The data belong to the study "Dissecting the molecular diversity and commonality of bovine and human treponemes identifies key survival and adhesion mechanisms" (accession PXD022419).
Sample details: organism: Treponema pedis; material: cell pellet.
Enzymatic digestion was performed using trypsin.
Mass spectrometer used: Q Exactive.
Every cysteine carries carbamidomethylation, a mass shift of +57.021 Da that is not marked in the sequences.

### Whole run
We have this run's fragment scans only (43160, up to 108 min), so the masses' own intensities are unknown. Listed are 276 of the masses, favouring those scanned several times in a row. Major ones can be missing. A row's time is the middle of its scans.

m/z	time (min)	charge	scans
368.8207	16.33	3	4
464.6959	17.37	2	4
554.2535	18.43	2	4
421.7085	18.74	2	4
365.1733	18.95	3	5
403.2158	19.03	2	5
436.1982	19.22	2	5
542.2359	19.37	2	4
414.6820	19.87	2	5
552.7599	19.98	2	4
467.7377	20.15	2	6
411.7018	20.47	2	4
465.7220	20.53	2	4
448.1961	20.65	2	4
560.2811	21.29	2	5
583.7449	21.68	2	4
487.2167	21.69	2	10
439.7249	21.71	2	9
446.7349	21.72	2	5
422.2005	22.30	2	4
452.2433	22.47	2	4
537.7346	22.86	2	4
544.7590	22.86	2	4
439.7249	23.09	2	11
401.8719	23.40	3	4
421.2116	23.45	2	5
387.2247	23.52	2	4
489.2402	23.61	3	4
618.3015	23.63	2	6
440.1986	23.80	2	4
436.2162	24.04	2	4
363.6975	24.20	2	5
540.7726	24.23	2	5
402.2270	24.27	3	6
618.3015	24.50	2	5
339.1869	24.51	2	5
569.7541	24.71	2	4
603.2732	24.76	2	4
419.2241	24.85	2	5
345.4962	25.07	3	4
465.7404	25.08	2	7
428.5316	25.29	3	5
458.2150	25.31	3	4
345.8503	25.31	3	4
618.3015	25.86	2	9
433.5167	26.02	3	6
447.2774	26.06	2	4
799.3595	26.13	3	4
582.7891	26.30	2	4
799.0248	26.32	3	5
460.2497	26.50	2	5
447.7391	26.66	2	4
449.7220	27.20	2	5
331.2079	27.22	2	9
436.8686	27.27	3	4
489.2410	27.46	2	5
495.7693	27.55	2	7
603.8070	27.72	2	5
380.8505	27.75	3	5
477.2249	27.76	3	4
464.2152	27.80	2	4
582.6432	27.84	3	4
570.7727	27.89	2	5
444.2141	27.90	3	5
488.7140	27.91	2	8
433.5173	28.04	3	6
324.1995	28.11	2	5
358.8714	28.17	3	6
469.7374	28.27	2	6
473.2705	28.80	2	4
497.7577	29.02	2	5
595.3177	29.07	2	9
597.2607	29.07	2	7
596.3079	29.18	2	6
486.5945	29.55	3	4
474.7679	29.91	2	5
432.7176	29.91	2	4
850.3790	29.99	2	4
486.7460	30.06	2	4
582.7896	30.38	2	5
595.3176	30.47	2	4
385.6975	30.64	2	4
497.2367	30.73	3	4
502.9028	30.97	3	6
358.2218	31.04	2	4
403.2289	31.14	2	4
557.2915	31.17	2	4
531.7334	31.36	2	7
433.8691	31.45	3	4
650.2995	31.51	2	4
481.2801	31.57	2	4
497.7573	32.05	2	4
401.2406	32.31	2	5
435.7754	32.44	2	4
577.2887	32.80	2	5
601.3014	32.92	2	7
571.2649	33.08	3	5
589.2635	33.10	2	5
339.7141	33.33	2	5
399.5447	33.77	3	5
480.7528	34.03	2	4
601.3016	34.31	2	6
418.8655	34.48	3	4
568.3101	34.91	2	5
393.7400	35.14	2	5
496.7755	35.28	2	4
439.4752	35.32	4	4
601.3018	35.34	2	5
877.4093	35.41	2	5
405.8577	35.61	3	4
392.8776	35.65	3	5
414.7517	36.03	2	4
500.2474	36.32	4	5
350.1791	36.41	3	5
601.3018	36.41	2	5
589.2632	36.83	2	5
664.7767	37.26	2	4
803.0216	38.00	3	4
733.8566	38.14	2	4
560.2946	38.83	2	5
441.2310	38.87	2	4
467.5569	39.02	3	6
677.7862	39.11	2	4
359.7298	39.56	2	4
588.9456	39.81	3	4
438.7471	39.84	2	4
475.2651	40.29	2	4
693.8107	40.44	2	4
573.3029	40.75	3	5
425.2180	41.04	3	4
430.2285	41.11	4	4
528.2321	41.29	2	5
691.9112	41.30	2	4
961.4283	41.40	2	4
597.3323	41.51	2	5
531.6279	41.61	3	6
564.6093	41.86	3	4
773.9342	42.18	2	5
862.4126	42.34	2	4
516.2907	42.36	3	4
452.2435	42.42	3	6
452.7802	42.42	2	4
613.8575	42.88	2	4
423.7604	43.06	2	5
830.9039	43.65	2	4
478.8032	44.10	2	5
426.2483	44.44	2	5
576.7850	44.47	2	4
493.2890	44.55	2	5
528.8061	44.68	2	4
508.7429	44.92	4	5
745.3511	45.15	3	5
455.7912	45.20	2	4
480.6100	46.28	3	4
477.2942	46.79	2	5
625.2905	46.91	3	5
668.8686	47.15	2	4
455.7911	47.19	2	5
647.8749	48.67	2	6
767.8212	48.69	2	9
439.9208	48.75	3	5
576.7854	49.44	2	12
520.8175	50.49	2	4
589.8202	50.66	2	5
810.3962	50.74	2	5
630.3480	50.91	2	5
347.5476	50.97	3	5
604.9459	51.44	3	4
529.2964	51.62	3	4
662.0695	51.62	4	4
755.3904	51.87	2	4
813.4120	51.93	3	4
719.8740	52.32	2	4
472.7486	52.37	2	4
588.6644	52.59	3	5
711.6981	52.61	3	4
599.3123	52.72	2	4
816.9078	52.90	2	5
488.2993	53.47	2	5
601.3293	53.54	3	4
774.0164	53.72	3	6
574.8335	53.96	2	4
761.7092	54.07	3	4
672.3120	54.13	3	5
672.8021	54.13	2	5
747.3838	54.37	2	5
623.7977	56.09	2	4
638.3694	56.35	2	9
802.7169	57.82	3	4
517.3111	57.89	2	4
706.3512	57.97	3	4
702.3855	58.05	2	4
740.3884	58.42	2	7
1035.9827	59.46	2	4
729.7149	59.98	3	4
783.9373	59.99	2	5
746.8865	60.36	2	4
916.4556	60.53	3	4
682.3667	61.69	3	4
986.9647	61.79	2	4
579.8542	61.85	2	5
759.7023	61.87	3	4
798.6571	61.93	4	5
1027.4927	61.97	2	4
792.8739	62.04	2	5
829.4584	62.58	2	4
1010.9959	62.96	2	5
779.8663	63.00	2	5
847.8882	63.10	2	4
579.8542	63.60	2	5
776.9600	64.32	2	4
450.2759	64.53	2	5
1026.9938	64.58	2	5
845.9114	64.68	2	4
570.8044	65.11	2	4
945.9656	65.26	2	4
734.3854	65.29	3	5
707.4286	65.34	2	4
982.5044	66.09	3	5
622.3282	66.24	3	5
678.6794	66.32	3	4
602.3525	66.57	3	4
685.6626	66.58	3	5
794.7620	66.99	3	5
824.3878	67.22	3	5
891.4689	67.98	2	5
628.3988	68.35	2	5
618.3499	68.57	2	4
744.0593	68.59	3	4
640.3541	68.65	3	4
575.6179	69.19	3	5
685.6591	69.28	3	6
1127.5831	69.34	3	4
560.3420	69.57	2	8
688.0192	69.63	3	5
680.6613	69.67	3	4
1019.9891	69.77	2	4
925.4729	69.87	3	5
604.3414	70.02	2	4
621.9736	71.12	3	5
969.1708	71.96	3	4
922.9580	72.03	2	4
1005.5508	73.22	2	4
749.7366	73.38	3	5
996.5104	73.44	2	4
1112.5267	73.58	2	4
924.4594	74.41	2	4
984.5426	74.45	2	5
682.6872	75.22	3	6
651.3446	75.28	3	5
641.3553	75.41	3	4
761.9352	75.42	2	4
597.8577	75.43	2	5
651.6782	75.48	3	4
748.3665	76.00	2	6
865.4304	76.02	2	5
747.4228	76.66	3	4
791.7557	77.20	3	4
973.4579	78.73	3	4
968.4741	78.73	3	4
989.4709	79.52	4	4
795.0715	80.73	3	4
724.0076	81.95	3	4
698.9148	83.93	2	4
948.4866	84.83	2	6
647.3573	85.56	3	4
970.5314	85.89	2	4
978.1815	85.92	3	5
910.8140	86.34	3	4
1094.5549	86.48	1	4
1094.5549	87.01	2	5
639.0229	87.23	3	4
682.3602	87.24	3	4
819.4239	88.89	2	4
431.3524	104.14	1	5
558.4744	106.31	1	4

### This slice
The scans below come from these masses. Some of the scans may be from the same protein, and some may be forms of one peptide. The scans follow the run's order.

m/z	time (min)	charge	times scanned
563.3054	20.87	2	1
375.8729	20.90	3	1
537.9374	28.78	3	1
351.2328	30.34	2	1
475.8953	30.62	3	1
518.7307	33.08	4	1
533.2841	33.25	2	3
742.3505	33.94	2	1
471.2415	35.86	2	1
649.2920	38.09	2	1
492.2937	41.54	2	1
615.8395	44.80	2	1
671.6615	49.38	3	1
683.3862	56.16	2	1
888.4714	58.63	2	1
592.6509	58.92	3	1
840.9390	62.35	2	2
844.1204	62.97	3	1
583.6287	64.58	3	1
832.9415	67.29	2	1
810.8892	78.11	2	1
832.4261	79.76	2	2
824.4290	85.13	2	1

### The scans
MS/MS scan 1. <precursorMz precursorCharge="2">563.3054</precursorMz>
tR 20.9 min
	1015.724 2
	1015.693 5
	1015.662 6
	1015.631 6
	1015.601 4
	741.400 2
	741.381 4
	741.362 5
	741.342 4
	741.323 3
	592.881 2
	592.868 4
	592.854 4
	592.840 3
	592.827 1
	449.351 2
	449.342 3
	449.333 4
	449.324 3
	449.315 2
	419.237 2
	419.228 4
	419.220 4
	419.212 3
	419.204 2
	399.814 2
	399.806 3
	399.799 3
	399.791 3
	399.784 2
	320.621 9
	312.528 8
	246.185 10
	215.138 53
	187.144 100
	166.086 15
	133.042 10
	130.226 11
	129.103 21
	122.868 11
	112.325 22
Identified fragments: y4 (419.228), y8 (741.362), b2 (215.138), y1-H2O (129.103), a2 (187.144)
Rank 1: TLAVAGHGQSGK (high, 90%)
Source protein: Elongation factor G (TPE_1984, S6A120, Treponema pedis)

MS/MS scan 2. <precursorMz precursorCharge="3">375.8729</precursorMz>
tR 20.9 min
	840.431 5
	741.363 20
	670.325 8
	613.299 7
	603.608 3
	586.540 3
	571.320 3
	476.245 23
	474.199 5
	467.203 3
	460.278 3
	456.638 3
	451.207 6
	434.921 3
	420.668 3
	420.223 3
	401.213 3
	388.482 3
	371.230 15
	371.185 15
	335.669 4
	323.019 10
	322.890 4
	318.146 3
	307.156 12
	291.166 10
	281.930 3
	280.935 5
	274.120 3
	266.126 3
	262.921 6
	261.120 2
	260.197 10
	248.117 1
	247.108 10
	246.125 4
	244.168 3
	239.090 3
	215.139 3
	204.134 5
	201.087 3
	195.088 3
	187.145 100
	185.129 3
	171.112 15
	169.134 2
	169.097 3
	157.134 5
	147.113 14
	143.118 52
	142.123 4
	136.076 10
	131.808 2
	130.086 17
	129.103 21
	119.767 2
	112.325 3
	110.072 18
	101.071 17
Identified fragments: y1 (147.113), y2 (204.134), y3 (291.166), y5 (476.245), y6 (613.299), y6(2+) (307.156), y7 (670.325), y7(2+) (335.669), y8 (741.363), y8(2+) (371.185), y9 (840.431), b2 (215.139), y1-H2O (129.103), y1-NH3 (130.086), y4-H2O (401.213), a2 (187.145), internal AV-CO (143.118), internal LA-CO (157.134), internal AV (171.112), internal LA (185.129), internal GH (195.088), internal AGH (266.126), Imm-Q (101.071), Imm-H (110.072)
Rank 1: TLAVAGHGQSGK (very high, 99%)
Source protein: Elongation factor G (TPE_1984, S6A120, Treponema pedis)

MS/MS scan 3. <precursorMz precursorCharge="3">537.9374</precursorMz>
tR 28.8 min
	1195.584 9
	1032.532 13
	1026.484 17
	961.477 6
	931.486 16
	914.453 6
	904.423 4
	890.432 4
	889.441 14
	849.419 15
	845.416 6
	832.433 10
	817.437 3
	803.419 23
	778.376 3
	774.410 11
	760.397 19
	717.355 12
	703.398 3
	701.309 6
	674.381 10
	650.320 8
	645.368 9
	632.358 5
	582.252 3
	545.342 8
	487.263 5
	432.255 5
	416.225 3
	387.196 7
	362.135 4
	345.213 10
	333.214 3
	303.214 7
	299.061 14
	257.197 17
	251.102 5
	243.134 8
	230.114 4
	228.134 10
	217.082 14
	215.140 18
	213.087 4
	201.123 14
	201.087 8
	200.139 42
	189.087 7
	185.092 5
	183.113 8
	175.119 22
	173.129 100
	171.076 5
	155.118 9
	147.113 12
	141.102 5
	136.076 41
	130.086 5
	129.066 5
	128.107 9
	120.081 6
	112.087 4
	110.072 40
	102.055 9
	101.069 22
Identified fragments: y1 (147.113), y2 (303.214), y3 (432.255), y4 (545.342), y5 (674.381), y6 (803.419), y7 (931.486), y8 (1032.532), y9 (1195.584), b2 (201.123), y1-NH3 (130.086), y7-NH3 (914.453), b2-H2O (183.113), a2 (173.129), Imm-Q (101.069), Imm-E (102.055), Imm-R-NH3 (112.087), Imm-Y (136.076)
Rank 1: TVTDYTQEEIERK (very high, 99%)
Source protein: Elongation factor G (TPE_1984, S6A120, Treponema pedis)
Another precursor seems to contribute: IEEAGIESVK, charge 2, m/z 537.79; its peaks: b2 (243.134), y3 (333.214), y6 (632.358), y7 (703.398), y9 (961.477)

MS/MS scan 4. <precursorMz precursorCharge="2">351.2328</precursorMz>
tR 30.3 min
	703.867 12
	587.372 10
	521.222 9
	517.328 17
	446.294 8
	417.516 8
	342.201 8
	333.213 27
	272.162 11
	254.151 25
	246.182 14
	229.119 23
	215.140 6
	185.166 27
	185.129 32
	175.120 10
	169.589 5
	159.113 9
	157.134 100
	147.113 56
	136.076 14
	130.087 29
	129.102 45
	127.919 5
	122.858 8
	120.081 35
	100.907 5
Identified fragments: y1 (147.113), y2 (246.182), y3 (333.213), y4 (446.294), y5 (517.328), b2 (185.129), y1-H2O (129.102), y1-NH3 (130.087), y4-NH3(2+) (215.140), a2 (157.134), internal ALS-H2O (254.151), internal ALS (272.162)
Rank 1: ALALSVK (high, 95%)
Source protein: Lipoprotein (TPE_1396, S6A3V6, Treponema pedis)

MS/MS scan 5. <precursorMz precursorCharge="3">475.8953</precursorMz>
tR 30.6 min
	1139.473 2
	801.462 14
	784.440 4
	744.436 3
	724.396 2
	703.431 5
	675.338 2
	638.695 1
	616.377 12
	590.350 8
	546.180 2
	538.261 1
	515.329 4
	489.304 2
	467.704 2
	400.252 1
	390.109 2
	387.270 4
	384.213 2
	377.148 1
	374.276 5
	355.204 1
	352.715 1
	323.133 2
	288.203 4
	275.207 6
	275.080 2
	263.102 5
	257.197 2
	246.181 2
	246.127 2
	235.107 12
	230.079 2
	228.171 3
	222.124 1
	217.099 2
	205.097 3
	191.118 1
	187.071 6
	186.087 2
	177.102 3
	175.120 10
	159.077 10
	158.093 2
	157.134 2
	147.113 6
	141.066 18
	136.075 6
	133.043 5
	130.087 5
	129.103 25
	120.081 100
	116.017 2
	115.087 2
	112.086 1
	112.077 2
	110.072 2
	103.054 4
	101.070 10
Identified fragments: y1 (147.113), y2 (275.207), y3 (374.276), y4 (489.304), y5 (590.350), y6 (703.431), b2 (187.071), y1-H2O (129.103), y1-NH3 (130.087), y2-H2O (257.197), y9-NH3(2+) (538.261), b5-NH3 (546.180), a2 (159.077), internal VK (228.171), internal DN (230.079), internal DF-CO (235.107), internal DF (263.102), internal NC (275.080), internal FDN (377.148), internal DNC (390.109), Imm-F (120.081), Imm-C(cam) (133.043)
Rank 1: ADFDNCITDVKK (very high, 99%)
Source protein: Elongation factor G (TPE_1984, S6A120, Treponema pedis)
Another precursor seems to contribute: FGQTQVLR, charge 2, m/z 474.77; its peaks: y1 (175.120), b2 (205.097), y2 (288.203), y3 (387.270), y4 (515.329), y5 (616.377), y6 (744.436), y7 (801.462)

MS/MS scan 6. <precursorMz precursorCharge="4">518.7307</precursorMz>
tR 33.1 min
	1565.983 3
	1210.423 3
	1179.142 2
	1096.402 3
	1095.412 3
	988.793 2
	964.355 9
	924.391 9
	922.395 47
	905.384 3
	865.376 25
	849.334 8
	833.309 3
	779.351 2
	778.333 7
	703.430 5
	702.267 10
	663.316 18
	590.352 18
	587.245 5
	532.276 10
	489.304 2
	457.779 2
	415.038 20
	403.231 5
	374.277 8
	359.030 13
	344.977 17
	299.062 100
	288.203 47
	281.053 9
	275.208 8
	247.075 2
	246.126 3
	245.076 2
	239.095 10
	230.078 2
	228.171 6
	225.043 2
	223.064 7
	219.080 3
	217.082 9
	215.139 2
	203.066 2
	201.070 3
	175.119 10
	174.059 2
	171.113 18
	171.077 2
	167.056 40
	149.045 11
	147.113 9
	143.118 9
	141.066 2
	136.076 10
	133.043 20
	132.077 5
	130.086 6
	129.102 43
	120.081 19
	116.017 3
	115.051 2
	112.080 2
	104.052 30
Against scan 5, the neutral mass is about 646.23 Da heavier. Recurring here: that scan's y1, y2, y3, y4, y5 and y6. Moved by the same mass: scan 5's b2 to 833.309 (b7 here).
Identified fragments: y1 (147.113), y2 (275.208), y3 (374.277), y4 (489.304), y5 (590.352), y6 (703.430), b2 (247.075), b7 (833.309), b9 (1095.412), y1-H2O (129.102), y1-NH3 (130.086), a2 (219.080), Imm-M (104.052), Imm-F (120.081), Imm-C(cam) (133.043)
Rank 1: MDEDRADFDNCITDVKK (high, 90%)
Source protein: Elongation factor G (TPE_1984, S6A120, Treponema pedis)

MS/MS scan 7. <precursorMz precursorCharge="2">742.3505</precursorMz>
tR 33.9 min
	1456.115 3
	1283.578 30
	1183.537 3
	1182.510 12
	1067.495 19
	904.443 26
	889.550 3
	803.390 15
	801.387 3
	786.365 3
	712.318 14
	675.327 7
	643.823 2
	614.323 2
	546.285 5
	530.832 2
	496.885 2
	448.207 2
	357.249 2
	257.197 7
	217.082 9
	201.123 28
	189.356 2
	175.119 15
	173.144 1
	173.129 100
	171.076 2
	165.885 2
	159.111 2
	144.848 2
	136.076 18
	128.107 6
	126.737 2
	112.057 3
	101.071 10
Against scan 3, this peptide measures about 128.10 Da lighter. Shared peaks include that scan's b2. Shifted by that mass: that scan's y5 to 546.285 (y4 here), y6 to 675.327 (y5 here), y7 to 803.390 (y6 here), y8 to 904.443 (y7 here), y9 to 1067.495 (y8 here).
Identified fragments: y1 (175.119), y4 (546.285), y5 (675.327), y6 (803.390), y7 (904.443), y8 (1067.495), y9 (1182.510), y10 (1283.578), b2 (201.123), y6-NH3 (786.365), a2 (173.129), internal TD (217.082), Imm-Q (101.071), Imm-Y (136.076)
Rank 1: TVTDYTQEEIER (very high, 99%)
Source protein: Elongation factor G (TPE_1984, S6A120, Treponema pedis)

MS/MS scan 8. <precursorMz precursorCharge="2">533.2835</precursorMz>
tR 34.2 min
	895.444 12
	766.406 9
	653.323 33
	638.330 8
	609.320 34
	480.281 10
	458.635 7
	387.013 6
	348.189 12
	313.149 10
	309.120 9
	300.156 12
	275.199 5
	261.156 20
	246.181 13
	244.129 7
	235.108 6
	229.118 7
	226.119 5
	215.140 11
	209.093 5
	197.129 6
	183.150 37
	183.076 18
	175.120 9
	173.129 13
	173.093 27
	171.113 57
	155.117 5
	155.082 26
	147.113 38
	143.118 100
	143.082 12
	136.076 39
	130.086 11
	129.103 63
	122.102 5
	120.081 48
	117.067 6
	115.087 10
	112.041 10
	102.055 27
Identified fragments: y1 (147.113), y2 (261.156), y3 (348.189), y6 (653.323), y7 (766.406), y8 (895.444), b2 (171.113), b3 (300.156), y1-H2O (129.103), y1-NH3 (130.086), y2-NH3 (244.129), a2 (143.118), internal IT-H2O (197.129), internal IT (215.140), internal VE (229.118), internal FS (235.108), Imm-E (102.055), Imm-F (120.081)
Rank 1: AVEITGFSNK (very high, 99%)
Source protein: Lipoprotein (TPE_1396, S6A3V6, Treponema pedis)

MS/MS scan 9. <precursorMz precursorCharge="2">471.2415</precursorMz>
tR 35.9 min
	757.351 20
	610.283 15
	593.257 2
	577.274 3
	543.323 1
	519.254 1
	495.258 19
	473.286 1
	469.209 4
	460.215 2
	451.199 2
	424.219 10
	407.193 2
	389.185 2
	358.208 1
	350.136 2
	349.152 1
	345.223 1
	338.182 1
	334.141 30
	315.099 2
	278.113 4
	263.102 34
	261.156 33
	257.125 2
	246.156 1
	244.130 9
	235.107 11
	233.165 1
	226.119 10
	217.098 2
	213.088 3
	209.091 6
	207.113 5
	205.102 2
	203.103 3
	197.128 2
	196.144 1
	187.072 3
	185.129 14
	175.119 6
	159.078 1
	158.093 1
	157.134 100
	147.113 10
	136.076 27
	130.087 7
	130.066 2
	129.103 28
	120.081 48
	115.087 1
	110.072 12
Identified fragments: y1 (147.113), y2 (261.156), y3 (424.219), y4 (495.258), y5 (610.283), y6 (757.351), b2 (185.129), y1-H2O (129.103), y1-NH3 (130.087), y2-NH3 (244.130), y3-NH3 (407.193), y5-NH3 (593.257), a2 (157.134), internal DA-CO (159.078), internal DA (187.072), internal AY-CO (207.113), internal AY (235.107), internal FD (263.102), internal YN (278.113), internal FDA (334.141), internal AYN (349.152), internal DAY (350.136), Imm-F (120.081), Imm-Y (136.076)
Rank 1: AIFDAYNK (very high, 99%)
Source protein: Putative septation protein SpoVG (spoVG, S6A048, Treponema pedis)

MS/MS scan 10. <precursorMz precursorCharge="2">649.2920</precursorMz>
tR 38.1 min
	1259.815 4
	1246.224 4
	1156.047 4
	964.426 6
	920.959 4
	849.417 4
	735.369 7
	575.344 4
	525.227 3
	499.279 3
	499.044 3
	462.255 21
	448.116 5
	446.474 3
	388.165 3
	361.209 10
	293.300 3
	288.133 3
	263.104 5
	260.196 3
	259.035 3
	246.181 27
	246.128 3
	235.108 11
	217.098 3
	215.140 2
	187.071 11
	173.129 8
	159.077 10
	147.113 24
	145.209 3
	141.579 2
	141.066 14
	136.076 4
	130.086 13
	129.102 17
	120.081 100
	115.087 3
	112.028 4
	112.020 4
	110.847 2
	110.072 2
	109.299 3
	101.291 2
Compared with scan 5, this peptide measures about 128.09 Da lighter. Recurring here: scan 5's b2 and y1. Moved by the same mass: that scan's y3 to 246.181 (y2 here), y4 to 361.209 (y3 here), y5 to 462.255 (y4 here), y6 to 575.344 (y5 here).
Identified fragments: y1 (147.113), y2 (246.181), y3 (361.209), y4 (462.255), y5 (575.344), y6 (735.369), y7 (849.417), y8 (964.426), b2 (187.071), y1-H2O (129.102), y1-NH3 (130.086), a2 (159.077), internal IT (215.140), internal DF-CO (235.108), internal DF (263.104), internal NCI (388.165), Imm-F (120.081)
Rank 1: ADFDNCITDVK (very high, 99%)
Source protein: Elongation factor G (TPE_1984, S6A120, Treponema pedis)

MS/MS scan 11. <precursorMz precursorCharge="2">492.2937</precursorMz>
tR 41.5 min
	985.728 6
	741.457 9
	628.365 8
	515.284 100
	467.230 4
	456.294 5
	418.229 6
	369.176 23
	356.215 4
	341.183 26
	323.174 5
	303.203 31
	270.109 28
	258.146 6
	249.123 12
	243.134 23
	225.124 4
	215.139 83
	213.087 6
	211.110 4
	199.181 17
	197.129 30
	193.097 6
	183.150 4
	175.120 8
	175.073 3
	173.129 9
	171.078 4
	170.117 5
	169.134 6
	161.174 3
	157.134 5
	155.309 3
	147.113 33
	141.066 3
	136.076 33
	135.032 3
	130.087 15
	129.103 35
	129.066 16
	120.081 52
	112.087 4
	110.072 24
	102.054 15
Identified fragments: y1 (147.113), y3 (303.203), y4 (418.229), y5 (515.284), y5(2+) (258.146), y6 (628.365), y7 (741.457), b2 (243.134), b3 (356.215), y1-H2O (129.103), y1-NH3 (130.087), b2-H2O (225.124), a1 (102.054), a2 (215.139), internal PD (213.087), internal PDG (270.109), internal PDGV (369.176)
Rank 1: EIIIPDGVK (very high, 99%)
Source protein: Lipoprotein (TPE_1396, S6A3V6, Treponema pedis)

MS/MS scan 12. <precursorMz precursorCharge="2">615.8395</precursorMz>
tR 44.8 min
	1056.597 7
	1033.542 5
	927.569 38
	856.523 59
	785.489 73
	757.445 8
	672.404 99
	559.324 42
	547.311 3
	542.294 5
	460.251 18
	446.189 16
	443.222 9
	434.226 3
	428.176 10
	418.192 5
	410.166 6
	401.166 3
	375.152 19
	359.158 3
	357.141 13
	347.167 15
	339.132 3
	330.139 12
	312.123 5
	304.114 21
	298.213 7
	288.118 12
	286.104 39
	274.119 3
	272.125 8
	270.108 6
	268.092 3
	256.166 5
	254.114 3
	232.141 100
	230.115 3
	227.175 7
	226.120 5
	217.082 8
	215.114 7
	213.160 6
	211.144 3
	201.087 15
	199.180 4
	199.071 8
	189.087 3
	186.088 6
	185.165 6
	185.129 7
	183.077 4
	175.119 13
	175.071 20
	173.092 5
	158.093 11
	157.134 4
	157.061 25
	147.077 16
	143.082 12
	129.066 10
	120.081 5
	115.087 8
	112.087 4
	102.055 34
Identified fragments: y1 (175.119), y2 (232.141), y3 (347.167), y4 (460.251), y5 (559.324), y6 (672.404), y7 (785.489), y8 (856.523), y9 (927.569), y10 (1056.597), b2 (175.071), b3 (304.114), b4 (375.152), b5 (446.189), y1-NH3 (158.093), y2-NH3 (215.114), y3-NH3 (330.139), y4-NH3 (443.222), y5-NH3 (542.294), b2-H2O (157.061), b3-H2O (286.104), b4-H2O (357.141), b5-H2O (428.176), a2 (147.077), a5 (418.192), internal AA-CO (115.087), internal AA (143.082), internal AI-CO (157.134), internal EA-CO (173.092), internal EA-H2O (183.077), internal AI (185.129), internal IV-CO (185.165), internal SE-CO (189.087), internal SE-H2O (199.071), internal II-CO (199.180), internal EA (201.087), internal IV (213.160), internal SE (217.082), internal II (227.175), internal EAA-H2O (254.114), internal AAI (256.166), internal SEA-H2O (270.108), internal EAA (272.125), internal SEA (288.118), internal AII (298.213), internal SEAA (359.158), Imm-E (102.055), Imm-R-NH3 (112.087)
Rank 1: SSEAAIIVLDGR (very high, 99%)
Source protein: Elongation factor G (TPE_1984, S6A120, Treponema pedis)

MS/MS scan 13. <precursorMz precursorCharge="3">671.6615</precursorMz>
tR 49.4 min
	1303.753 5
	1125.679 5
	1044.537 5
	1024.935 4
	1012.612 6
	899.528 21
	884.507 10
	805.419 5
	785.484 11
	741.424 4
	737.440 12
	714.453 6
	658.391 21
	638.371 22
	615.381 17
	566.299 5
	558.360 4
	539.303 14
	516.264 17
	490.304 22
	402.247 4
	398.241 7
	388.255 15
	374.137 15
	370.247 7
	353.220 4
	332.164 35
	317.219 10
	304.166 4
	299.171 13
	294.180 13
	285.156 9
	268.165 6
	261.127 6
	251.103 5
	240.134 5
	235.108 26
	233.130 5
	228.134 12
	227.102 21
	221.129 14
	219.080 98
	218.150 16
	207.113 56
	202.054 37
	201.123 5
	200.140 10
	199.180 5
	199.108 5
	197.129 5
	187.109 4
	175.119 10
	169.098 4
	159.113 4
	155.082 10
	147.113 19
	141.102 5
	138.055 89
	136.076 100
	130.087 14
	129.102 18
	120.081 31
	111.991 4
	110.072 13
Identified fragments: y1 (175.119), y3 (402.247), y4 (539.303), y5 (638.371), y6 (737.440), y7 (884.507), y8 (1044.537), b2 (235.108), a2 (207.113), Imm-H (110.072), Imm-F (120.081), Imm-Y (136.076)
Rank 1: AYASVTFDNCFVVHNIR (very high, 99%)
Source protein: Putative septation protein SpoVG (spoVG, S6A048, Treponema pedis)
Another precursor seems to contribute: AM[+15.9949]LLNAVGGIAVAK, charge 2, m/z 672.39; its peaks: y1 (147.113), y2 (218.150), b2 (219.080), y3 (317.219), b3 (332.164), y4 (388.255), y6 (558.360), y7 (615.381), y8 (714.453), y9 (785.484), y10 (899.528), y11 (1012.612)

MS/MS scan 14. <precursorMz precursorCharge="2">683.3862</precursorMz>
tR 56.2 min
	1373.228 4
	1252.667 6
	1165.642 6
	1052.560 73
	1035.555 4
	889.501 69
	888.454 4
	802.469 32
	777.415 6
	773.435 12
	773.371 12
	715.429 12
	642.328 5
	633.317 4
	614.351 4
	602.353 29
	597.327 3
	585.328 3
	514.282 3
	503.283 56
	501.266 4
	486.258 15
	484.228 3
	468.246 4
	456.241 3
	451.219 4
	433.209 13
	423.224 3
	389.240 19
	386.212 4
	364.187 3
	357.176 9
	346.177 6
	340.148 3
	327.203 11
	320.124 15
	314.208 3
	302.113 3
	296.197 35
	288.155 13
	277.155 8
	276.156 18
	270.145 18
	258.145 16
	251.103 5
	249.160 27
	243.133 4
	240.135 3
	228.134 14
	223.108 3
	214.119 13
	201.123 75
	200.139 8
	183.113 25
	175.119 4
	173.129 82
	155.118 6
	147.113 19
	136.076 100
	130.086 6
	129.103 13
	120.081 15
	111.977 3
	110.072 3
Identified fragments: y1 (147.113), y2 (276.156), y3 (389.240), y4 (503.283), y5 (602.353), y6 (715.429), y7 (802.469), y8 (889.501), y9 (1052.560), y10 (1165.642), b2 (201.123), b3 (314.208), y1-H2O (129.103), y1-NH3 (130.086), y2-H2O (258.145), y4-NH3 (486.258), y5-NH3 (585.328), b2-H2O (183.113), b3-H2O (296.197), a2 (173.129), internal NL-CO (200.139), internal VN (214.119), internal YS-CO (223.108), internal NL (228.134), internal LE (243.133), internal IY-CO (249.160), internal YS (251.103), internal SSL-H2O (270.145), internal IY (277.155), internal SSL (288.155), internal LVN (327.203), internal SIY-H2O (346.177), internal NLE (357.176), internal SIY (364.187), internal SIYS (451.219), Imm-Y (136.076)
Rank 1: ISIYSSLVNLEK (very high, 99%)
Source protein: Elongation factor G (TPE_1984, S6A120, Treponema pedis)

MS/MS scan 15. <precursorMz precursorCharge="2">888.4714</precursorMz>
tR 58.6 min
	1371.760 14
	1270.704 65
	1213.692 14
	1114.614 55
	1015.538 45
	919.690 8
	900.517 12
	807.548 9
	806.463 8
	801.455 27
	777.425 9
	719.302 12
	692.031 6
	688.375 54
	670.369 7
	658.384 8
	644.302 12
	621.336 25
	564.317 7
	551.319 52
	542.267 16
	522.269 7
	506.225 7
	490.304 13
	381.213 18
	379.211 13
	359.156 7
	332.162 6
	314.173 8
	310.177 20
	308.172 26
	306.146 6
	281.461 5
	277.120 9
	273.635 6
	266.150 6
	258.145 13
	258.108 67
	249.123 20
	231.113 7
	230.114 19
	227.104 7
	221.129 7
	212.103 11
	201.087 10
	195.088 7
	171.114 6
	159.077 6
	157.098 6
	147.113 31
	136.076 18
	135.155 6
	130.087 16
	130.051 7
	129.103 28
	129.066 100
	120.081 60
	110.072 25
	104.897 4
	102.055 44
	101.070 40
Identified fragments: y1 (147.113), y2 (310.177), y3 (381.213), y5 (551.319), y6 (688.375), y7 (801.455), y8 (900.517), y10 (1114.614), y11 (1213.692), y12 (1270.704), y13 (1371.760), b2 (129.066), b3 (258.108), b5 (506.225), y1-H2O (129.103), y1-NH3 (130.087), b7-H2O (644.302), a2 (101.070), a3 (230.114), internal GV (157.098), internal TG (159.077), internal GI (171.114), internal HG (195.088), internal AE (201.087), internal FT-CO (221.129), internal FT-H2O (231.113), internal FT (249.123), internal TGV (258.145), internal EF (277.120), internal FTG (306.146), internal LHG (308.172), internal VVD (314.173), internal HGIA (379.211), Imm-E (102.055), Imm-H (110.072), Imm-F (120.081), Imm-Y (136.076)
Rank 1: GAEFTGVVDVLHGIAYK (very high, 99%)
Source protein: Elongation factor G (TPE_1984, S6A120, Treponema pedis)

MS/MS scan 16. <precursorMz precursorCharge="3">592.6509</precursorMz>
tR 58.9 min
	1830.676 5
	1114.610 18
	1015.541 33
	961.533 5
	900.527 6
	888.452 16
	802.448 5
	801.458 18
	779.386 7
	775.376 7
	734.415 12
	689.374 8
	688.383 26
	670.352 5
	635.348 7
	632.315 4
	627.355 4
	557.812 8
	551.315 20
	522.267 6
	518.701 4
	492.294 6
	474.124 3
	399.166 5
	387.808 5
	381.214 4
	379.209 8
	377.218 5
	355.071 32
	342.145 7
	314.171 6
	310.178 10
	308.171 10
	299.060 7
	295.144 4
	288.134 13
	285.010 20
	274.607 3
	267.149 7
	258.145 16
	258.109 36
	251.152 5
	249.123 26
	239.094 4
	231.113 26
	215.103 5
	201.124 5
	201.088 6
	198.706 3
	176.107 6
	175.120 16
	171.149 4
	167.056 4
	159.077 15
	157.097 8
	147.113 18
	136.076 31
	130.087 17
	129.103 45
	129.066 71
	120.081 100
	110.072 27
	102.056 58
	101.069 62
Same neutral mass as scan 15, in a different charge state and at about the same time. Shared peaks include scan 15's y1, y2, y3, y5, y6, y7, y8 and y10.
Identified fragments: y1 (147.113), y2 (310.178), y3 (381.214), y5 (551.315), y6 (688.383), y7 (801.458), y8 (900.527), y9 (1015.541), y10 (1114.610), y10(2+) (557.812), b2 (129.066), b3 (258.109), y1-H2O (129.103), y1-NH3 (130.087), y12-NH3(2+) (627.355), b14-H2O(2+) (689.374), a2 (101.069), internal GV (157.097), internal TG (159.077), internal AE (201.088), internal VD (215.103), internal FT-H2O (231.113), internal FT (249.123), internal LH (251.152), internal TGV (258.145), internal LHG (308.171), internal VVD (314.171), internal HGIA (379.209), Imm-E (102.056), Imm-H (110.072), Imm-F (120.081), Imm-Y (136.076)
Rank 1: GAEFTGVVDVLHGIAYK (very high, 99%)
Source protein: Elongation factor G (TPE_1984, S6A120, Treponema pedis)

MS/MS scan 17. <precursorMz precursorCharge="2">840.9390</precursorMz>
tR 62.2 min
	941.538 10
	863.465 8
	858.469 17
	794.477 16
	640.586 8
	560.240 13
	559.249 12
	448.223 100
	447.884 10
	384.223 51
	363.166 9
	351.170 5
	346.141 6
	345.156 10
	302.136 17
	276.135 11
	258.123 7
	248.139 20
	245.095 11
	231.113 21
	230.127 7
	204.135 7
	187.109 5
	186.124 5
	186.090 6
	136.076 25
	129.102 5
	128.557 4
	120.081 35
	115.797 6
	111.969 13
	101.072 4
Identified fragments: y2 (204.135), y3 (351.170), y4 (448.223), y8 (858.469), b2 (276.135), b3 (363.166), y1-H2O (129.102), y2-H2O (186.124), y2-NH3 (187.109), y4-CH4SO (384.223), y8-CH4SO (794.477), b2-H2O (258.123), b3-H2O (345.156), b3-NH3 (346.141), b5-H2O (559.249), b5-NH3 (560.240), a1 (101.072), a2 (248.139), internal PM[+15.9949] (245.095), internal SVD (302.136), Imm-F (120.081)
Rank 1: QFSVDVFPVTIPM[+15.9949]GK (high, 90%)
Source protein: Elongation factor G (TPE_1984, S6A120, Treponema pedis)

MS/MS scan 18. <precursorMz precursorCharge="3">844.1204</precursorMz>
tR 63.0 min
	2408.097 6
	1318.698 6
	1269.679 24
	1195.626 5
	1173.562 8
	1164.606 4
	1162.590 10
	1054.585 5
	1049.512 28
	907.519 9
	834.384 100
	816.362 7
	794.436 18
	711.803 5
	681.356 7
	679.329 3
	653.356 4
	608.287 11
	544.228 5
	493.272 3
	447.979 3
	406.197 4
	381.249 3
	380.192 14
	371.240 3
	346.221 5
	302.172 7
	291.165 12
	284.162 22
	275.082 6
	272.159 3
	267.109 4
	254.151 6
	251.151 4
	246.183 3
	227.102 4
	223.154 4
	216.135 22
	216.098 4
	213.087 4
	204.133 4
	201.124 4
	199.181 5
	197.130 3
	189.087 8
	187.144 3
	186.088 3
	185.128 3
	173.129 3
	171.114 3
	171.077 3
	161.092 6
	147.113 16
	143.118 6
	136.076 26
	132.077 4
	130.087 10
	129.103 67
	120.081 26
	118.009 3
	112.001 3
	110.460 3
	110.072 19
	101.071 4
Identified fragments: y1 (147.113), y2 (204.133), y3 (291.165), y4 (406.197), y6 (608.287), y8 (834.384), y10 (1049.512), y11 (1162.590), y13 (1318.698), b2 (189.087), b3 (302.172), b6 (681.356), b7 (794.436), b8 (907.519), b9 (1054.585), b12 (1269.679), y1-H2O (129.103), y1-NH3 (130.087), y8-H2O (816.362), b2-H2O (171.077), b3-H2O (284.162), a2 (161.092), a6 (653.356), internal SL-CO (173.129), internal SL (201.124), internal SAG (216.098), internal SK (216.135), internal HL-CO (223.154), internal PE (227.102), internal HL (251.151), internal EH (267.109), internal IEH (380.192), internal LIEH (493.272), internal PETTD (544.228), Imm-H (110.072), Imm-F (120.081)
Rank 1: TSLIEHLLFSAGVISKPETTDSGK (very high, 99%)
Source protein: Elongation factor G (TPE_1984, S6A120, Treponema pedis)

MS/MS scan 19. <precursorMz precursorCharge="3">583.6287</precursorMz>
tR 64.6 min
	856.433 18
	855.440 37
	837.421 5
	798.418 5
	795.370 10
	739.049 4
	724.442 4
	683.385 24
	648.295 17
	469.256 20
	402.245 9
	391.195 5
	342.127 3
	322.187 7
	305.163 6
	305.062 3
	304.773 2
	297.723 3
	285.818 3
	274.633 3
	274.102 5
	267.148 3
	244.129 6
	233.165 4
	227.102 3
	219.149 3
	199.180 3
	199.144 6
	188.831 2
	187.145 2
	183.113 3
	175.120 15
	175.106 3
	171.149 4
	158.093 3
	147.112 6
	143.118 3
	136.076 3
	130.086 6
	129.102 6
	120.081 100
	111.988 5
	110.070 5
Identified fragments: y1 (175.120), y2 (322.187), y3 (469.256), y5 (683.385), y6 (798.418), y7 (855.440), b2 (244.129), b6 (648.295), b7 (795.370), y1-NH3 (158.093), y2-NH3 (305.163), y6-NH3(2+) (391.195), y7-H2O (837.421), b2-NH3 (227.102), internal GDT (274.102), Imm-F (120.081)
Rank 1: KDEGFAFVGDTLFFR (very high, 99%)
Source protein: Metallo-beta-lactamase (TPE_0529, S5ZSG1, Treponema pedis)

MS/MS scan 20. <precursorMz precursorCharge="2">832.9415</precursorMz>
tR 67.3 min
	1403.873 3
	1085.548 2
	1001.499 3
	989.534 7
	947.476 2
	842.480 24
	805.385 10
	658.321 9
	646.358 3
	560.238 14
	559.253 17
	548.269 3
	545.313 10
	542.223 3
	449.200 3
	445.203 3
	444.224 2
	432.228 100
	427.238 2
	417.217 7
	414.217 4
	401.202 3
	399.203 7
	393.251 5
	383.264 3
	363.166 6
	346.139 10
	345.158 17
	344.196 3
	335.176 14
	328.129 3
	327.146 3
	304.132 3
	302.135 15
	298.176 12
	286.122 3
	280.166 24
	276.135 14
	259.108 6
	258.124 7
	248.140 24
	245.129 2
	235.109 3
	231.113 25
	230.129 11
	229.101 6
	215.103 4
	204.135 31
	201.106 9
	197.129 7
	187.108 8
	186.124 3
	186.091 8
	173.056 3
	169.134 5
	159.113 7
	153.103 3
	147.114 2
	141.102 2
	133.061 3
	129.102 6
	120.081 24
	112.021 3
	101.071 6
Compared with scan 17, this peptide measures about 15.99 Da lighter. Recurring here: that scan's b2, b3 and y2. Moved by the same mass: that scan's y3 to 335.176, y4 to 432.228, y8 to 842.480.
Identified fragments: y1 (147.114), y2 (204.135), y3 (335.176), y4 (432.228), y5 (545.313), y6 (646.358), y8 (842.480), b2 (276.135), b3 (363.166), y1-H2O (129.102), y2-H2O (186.124), y2-NH3 (187.108), y4-H2O (414.217), b2-H2O (258.124), b2-NH3 (259.108), b3-H2O (345.158), b3-NH3 (346.139), b4-H2O (444.224), b4-NH3 (445.203), b5-H2O (559.253), b5-NH3 (560.238), b6-H2O (658.321), b7-H2O (805.385), b9-H2O (1001.499), a1 (101.071), a2 (248.140), internal PV-CO (169.134), internal PV (197.129), internal PM-CO (201.106), internal VD (215.103), internal PM (229.101), internal FS (235.109), internal FP (245.129), internal PVT-H2O (280.166), internal PMG (286.122), internal PVT (298.176), internal SVD (302.135), internal VFP (344.196), internal SVDV (401.202), internal FSVD (449.200), Imm-F (120.081)
Rank 1: QFSVDVFPVTIPMGK (very high, 99%)
Source protein: Elongation factor G (TPE_1984, S6A120, Treponema pedis)

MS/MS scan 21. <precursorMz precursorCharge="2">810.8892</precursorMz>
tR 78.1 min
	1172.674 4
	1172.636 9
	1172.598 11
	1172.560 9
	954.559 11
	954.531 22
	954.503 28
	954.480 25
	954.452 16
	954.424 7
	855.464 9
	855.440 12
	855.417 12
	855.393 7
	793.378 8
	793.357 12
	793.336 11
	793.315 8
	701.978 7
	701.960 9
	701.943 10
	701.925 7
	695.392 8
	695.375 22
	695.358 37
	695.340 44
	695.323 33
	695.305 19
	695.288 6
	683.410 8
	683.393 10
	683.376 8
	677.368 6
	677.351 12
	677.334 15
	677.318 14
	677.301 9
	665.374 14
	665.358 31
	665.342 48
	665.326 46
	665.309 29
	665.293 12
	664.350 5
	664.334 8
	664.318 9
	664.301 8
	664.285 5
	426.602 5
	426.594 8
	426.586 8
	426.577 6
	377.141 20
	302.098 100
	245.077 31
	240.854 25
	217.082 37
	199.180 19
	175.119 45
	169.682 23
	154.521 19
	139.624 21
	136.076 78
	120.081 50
Relative to scan 19, this peptide measures about 128.10 Da lighter. Shared peaks include scan 19's y1, y5 and y7.
Identified fragments: y1 (175.119), y5 (683.393), y7 (855.440), y8 (954.503), y10 (1172.598), b2 (245.077), b3 (302.098), y5-H2O (665.374), a2 (217.082), Imm-F (120.081)
Rank 1: DEGFAFVGDTLFFR (very high, 99%)
Source protein: Metallo-beta-lactamase (TPE_0529, S5ZSG1, Treponema pedis)

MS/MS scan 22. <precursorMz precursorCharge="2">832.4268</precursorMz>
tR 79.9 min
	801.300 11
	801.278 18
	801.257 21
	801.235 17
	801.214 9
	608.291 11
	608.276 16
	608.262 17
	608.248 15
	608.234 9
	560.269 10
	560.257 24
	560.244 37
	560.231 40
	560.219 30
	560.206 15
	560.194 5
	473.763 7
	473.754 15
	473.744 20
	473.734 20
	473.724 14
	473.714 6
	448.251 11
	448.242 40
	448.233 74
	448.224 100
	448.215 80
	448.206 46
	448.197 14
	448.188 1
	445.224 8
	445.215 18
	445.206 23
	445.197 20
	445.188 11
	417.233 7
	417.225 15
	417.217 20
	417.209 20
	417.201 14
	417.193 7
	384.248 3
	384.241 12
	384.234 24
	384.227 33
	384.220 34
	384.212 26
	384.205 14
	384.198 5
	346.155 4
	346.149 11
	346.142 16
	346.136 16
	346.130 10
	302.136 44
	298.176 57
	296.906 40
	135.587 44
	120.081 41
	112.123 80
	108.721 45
Identified fragments: y4 (448.224), b3 (346.142), b4 (445.206), b5 (560.231), y4-CH4SO (384.227), Imm-F (120.081)
Rank 1: [-17.0265]-QFSVDVFPVTIPM[+15.9949]GK (high, 90%)
Source protein: Elongation factor G (TPE_1984, S6A120, Treponema pedis)

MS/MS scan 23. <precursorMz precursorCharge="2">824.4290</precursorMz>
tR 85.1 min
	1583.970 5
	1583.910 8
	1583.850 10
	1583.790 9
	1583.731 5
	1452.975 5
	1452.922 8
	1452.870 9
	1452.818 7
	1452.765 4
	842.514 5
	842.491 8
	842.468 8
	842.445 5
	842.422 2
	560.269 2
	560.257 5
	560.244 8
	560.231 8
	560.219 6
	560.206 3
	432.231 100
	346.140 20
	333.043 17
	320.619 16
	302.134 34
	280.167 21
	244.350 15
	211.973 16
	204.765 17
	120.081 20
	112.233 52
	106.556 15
Compared with scan 22, the neutral mass is about 16.00 Da lighter. The peaks in common include that scan's b3 and b5. Moved by the same mass: that scan's y4 to 432.231.
Identified fragments: y4 (432.231), y8 (842.491), b3 (346.140), b5 (560.231), internal SVD (302.134), Imm-F (120.081)
Rank 1: [-17.0265]-QFSVDVFPVTIPMGK (high, 90%)
Source protein: Elongation factor G (TPE_1984, S6A120, Treponema pedis)

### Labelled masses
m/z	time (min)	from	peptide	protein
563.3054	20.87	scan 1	TLAVAGHGQSGK	Elongation factor G (S6A120)
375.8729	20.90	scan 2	TLAVAGHGQSGK	Elongation factor G (S6A120)
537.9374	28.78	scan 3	TVTDYTQEEIERK	Elongation factor G (S6A120)
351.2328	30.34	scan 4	ALALSVK	Lipoprotein (S6A3V6)
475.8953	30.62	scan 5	ADFDNCITDVKK	Elongation factor G (S6A120)
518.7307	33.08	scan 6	MDEDRADFDNCITDVKK	Elongation factor G (S6A120)
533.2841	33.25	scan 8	AVEITGFSNK	Lipoprotein (S6A3V6)
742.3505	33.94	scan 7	TVTDYTQEEIER	Elongation factor G (S6A120)
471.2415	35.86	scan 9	AIFDAYNK	spoVG
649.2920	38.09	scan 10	ADFDNCITDVK	Elongation factor G (S6A120)
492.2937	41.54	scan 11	EIIIPDGVK	Lipoprotein (S6A3V6)
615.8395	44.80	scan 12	SSEAAIIVLDGR	Elongation factor G (S6A120)
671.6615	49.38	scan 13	AYASVTFDNCFVVHNIR	spoVG
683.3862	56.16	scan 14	ISIYSSLVNLEK	Elongation factor G (S6A120)
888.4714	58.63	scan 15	GAEFTGVVDVLHGIAYK	Elongation factor G (S6A120)
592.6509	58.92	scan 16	GAEFTGVVDVLHGIAYK	Elongation factor G (S6A120)
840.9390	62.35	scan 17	QFSVDVFPVTIPM[+15.9949]GK	Elongation factor G (S6A120)
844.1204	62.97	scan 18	TSLIEHLLFSAGVISKPETTDSGK	Elongation factor G (S6A120)
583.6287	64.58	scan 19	KDEGFAFVGDTLFFR	Metallo-beta-lactamase (S5ZSG1)
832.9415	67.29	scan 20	QFSVDVFPVTIPMGK	Elongation factor G (S6A120)
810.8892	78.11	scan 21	DEGFAFVGDTLFFR	Metallo-beta-lactamase (S5ZSG1)
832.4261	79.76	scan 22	[-17.0265]-QFSVDVFPVTIPM[+15.9949]GK	Elongation factor G (S6A120)
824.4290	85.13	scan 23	[-17.0265]-QFSVDVFPVTIPMGK	Elongation factor G (S6A120)

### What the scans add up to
- Scans 1, 2, 3, 5, 6, 7, 10, 12, 14, 15, 16, 17, 18, 20, 22 and 23: 11 peptides of Elongation factor G (TPE_1984, S6A120, Treponema pedis). These scans cover residues 10-70, 96-107 and 135-183 of its 692 residues.
- Scans 4, 8 and 11: 3 peptides of Lipoprotein (TPE_1396, S6A3V6, Treponema pedis). These scans cover residues 49-58, 220-228 and 237-243 of its 257 residues.
- Scans 9 and 13: 2 peptides of Putative septation protein SpoVG (spoVG, S6A048, Treponema pedis). These scans cover residues 19-35 and 75-82 of its 84 residues.
- Scans 19 and 21: 2 peptides of Metallo-beta-lactamase (TPE_0529, S5ZSG1, Treponema pedis). These scans cover residues 148-162 of its 213 residues.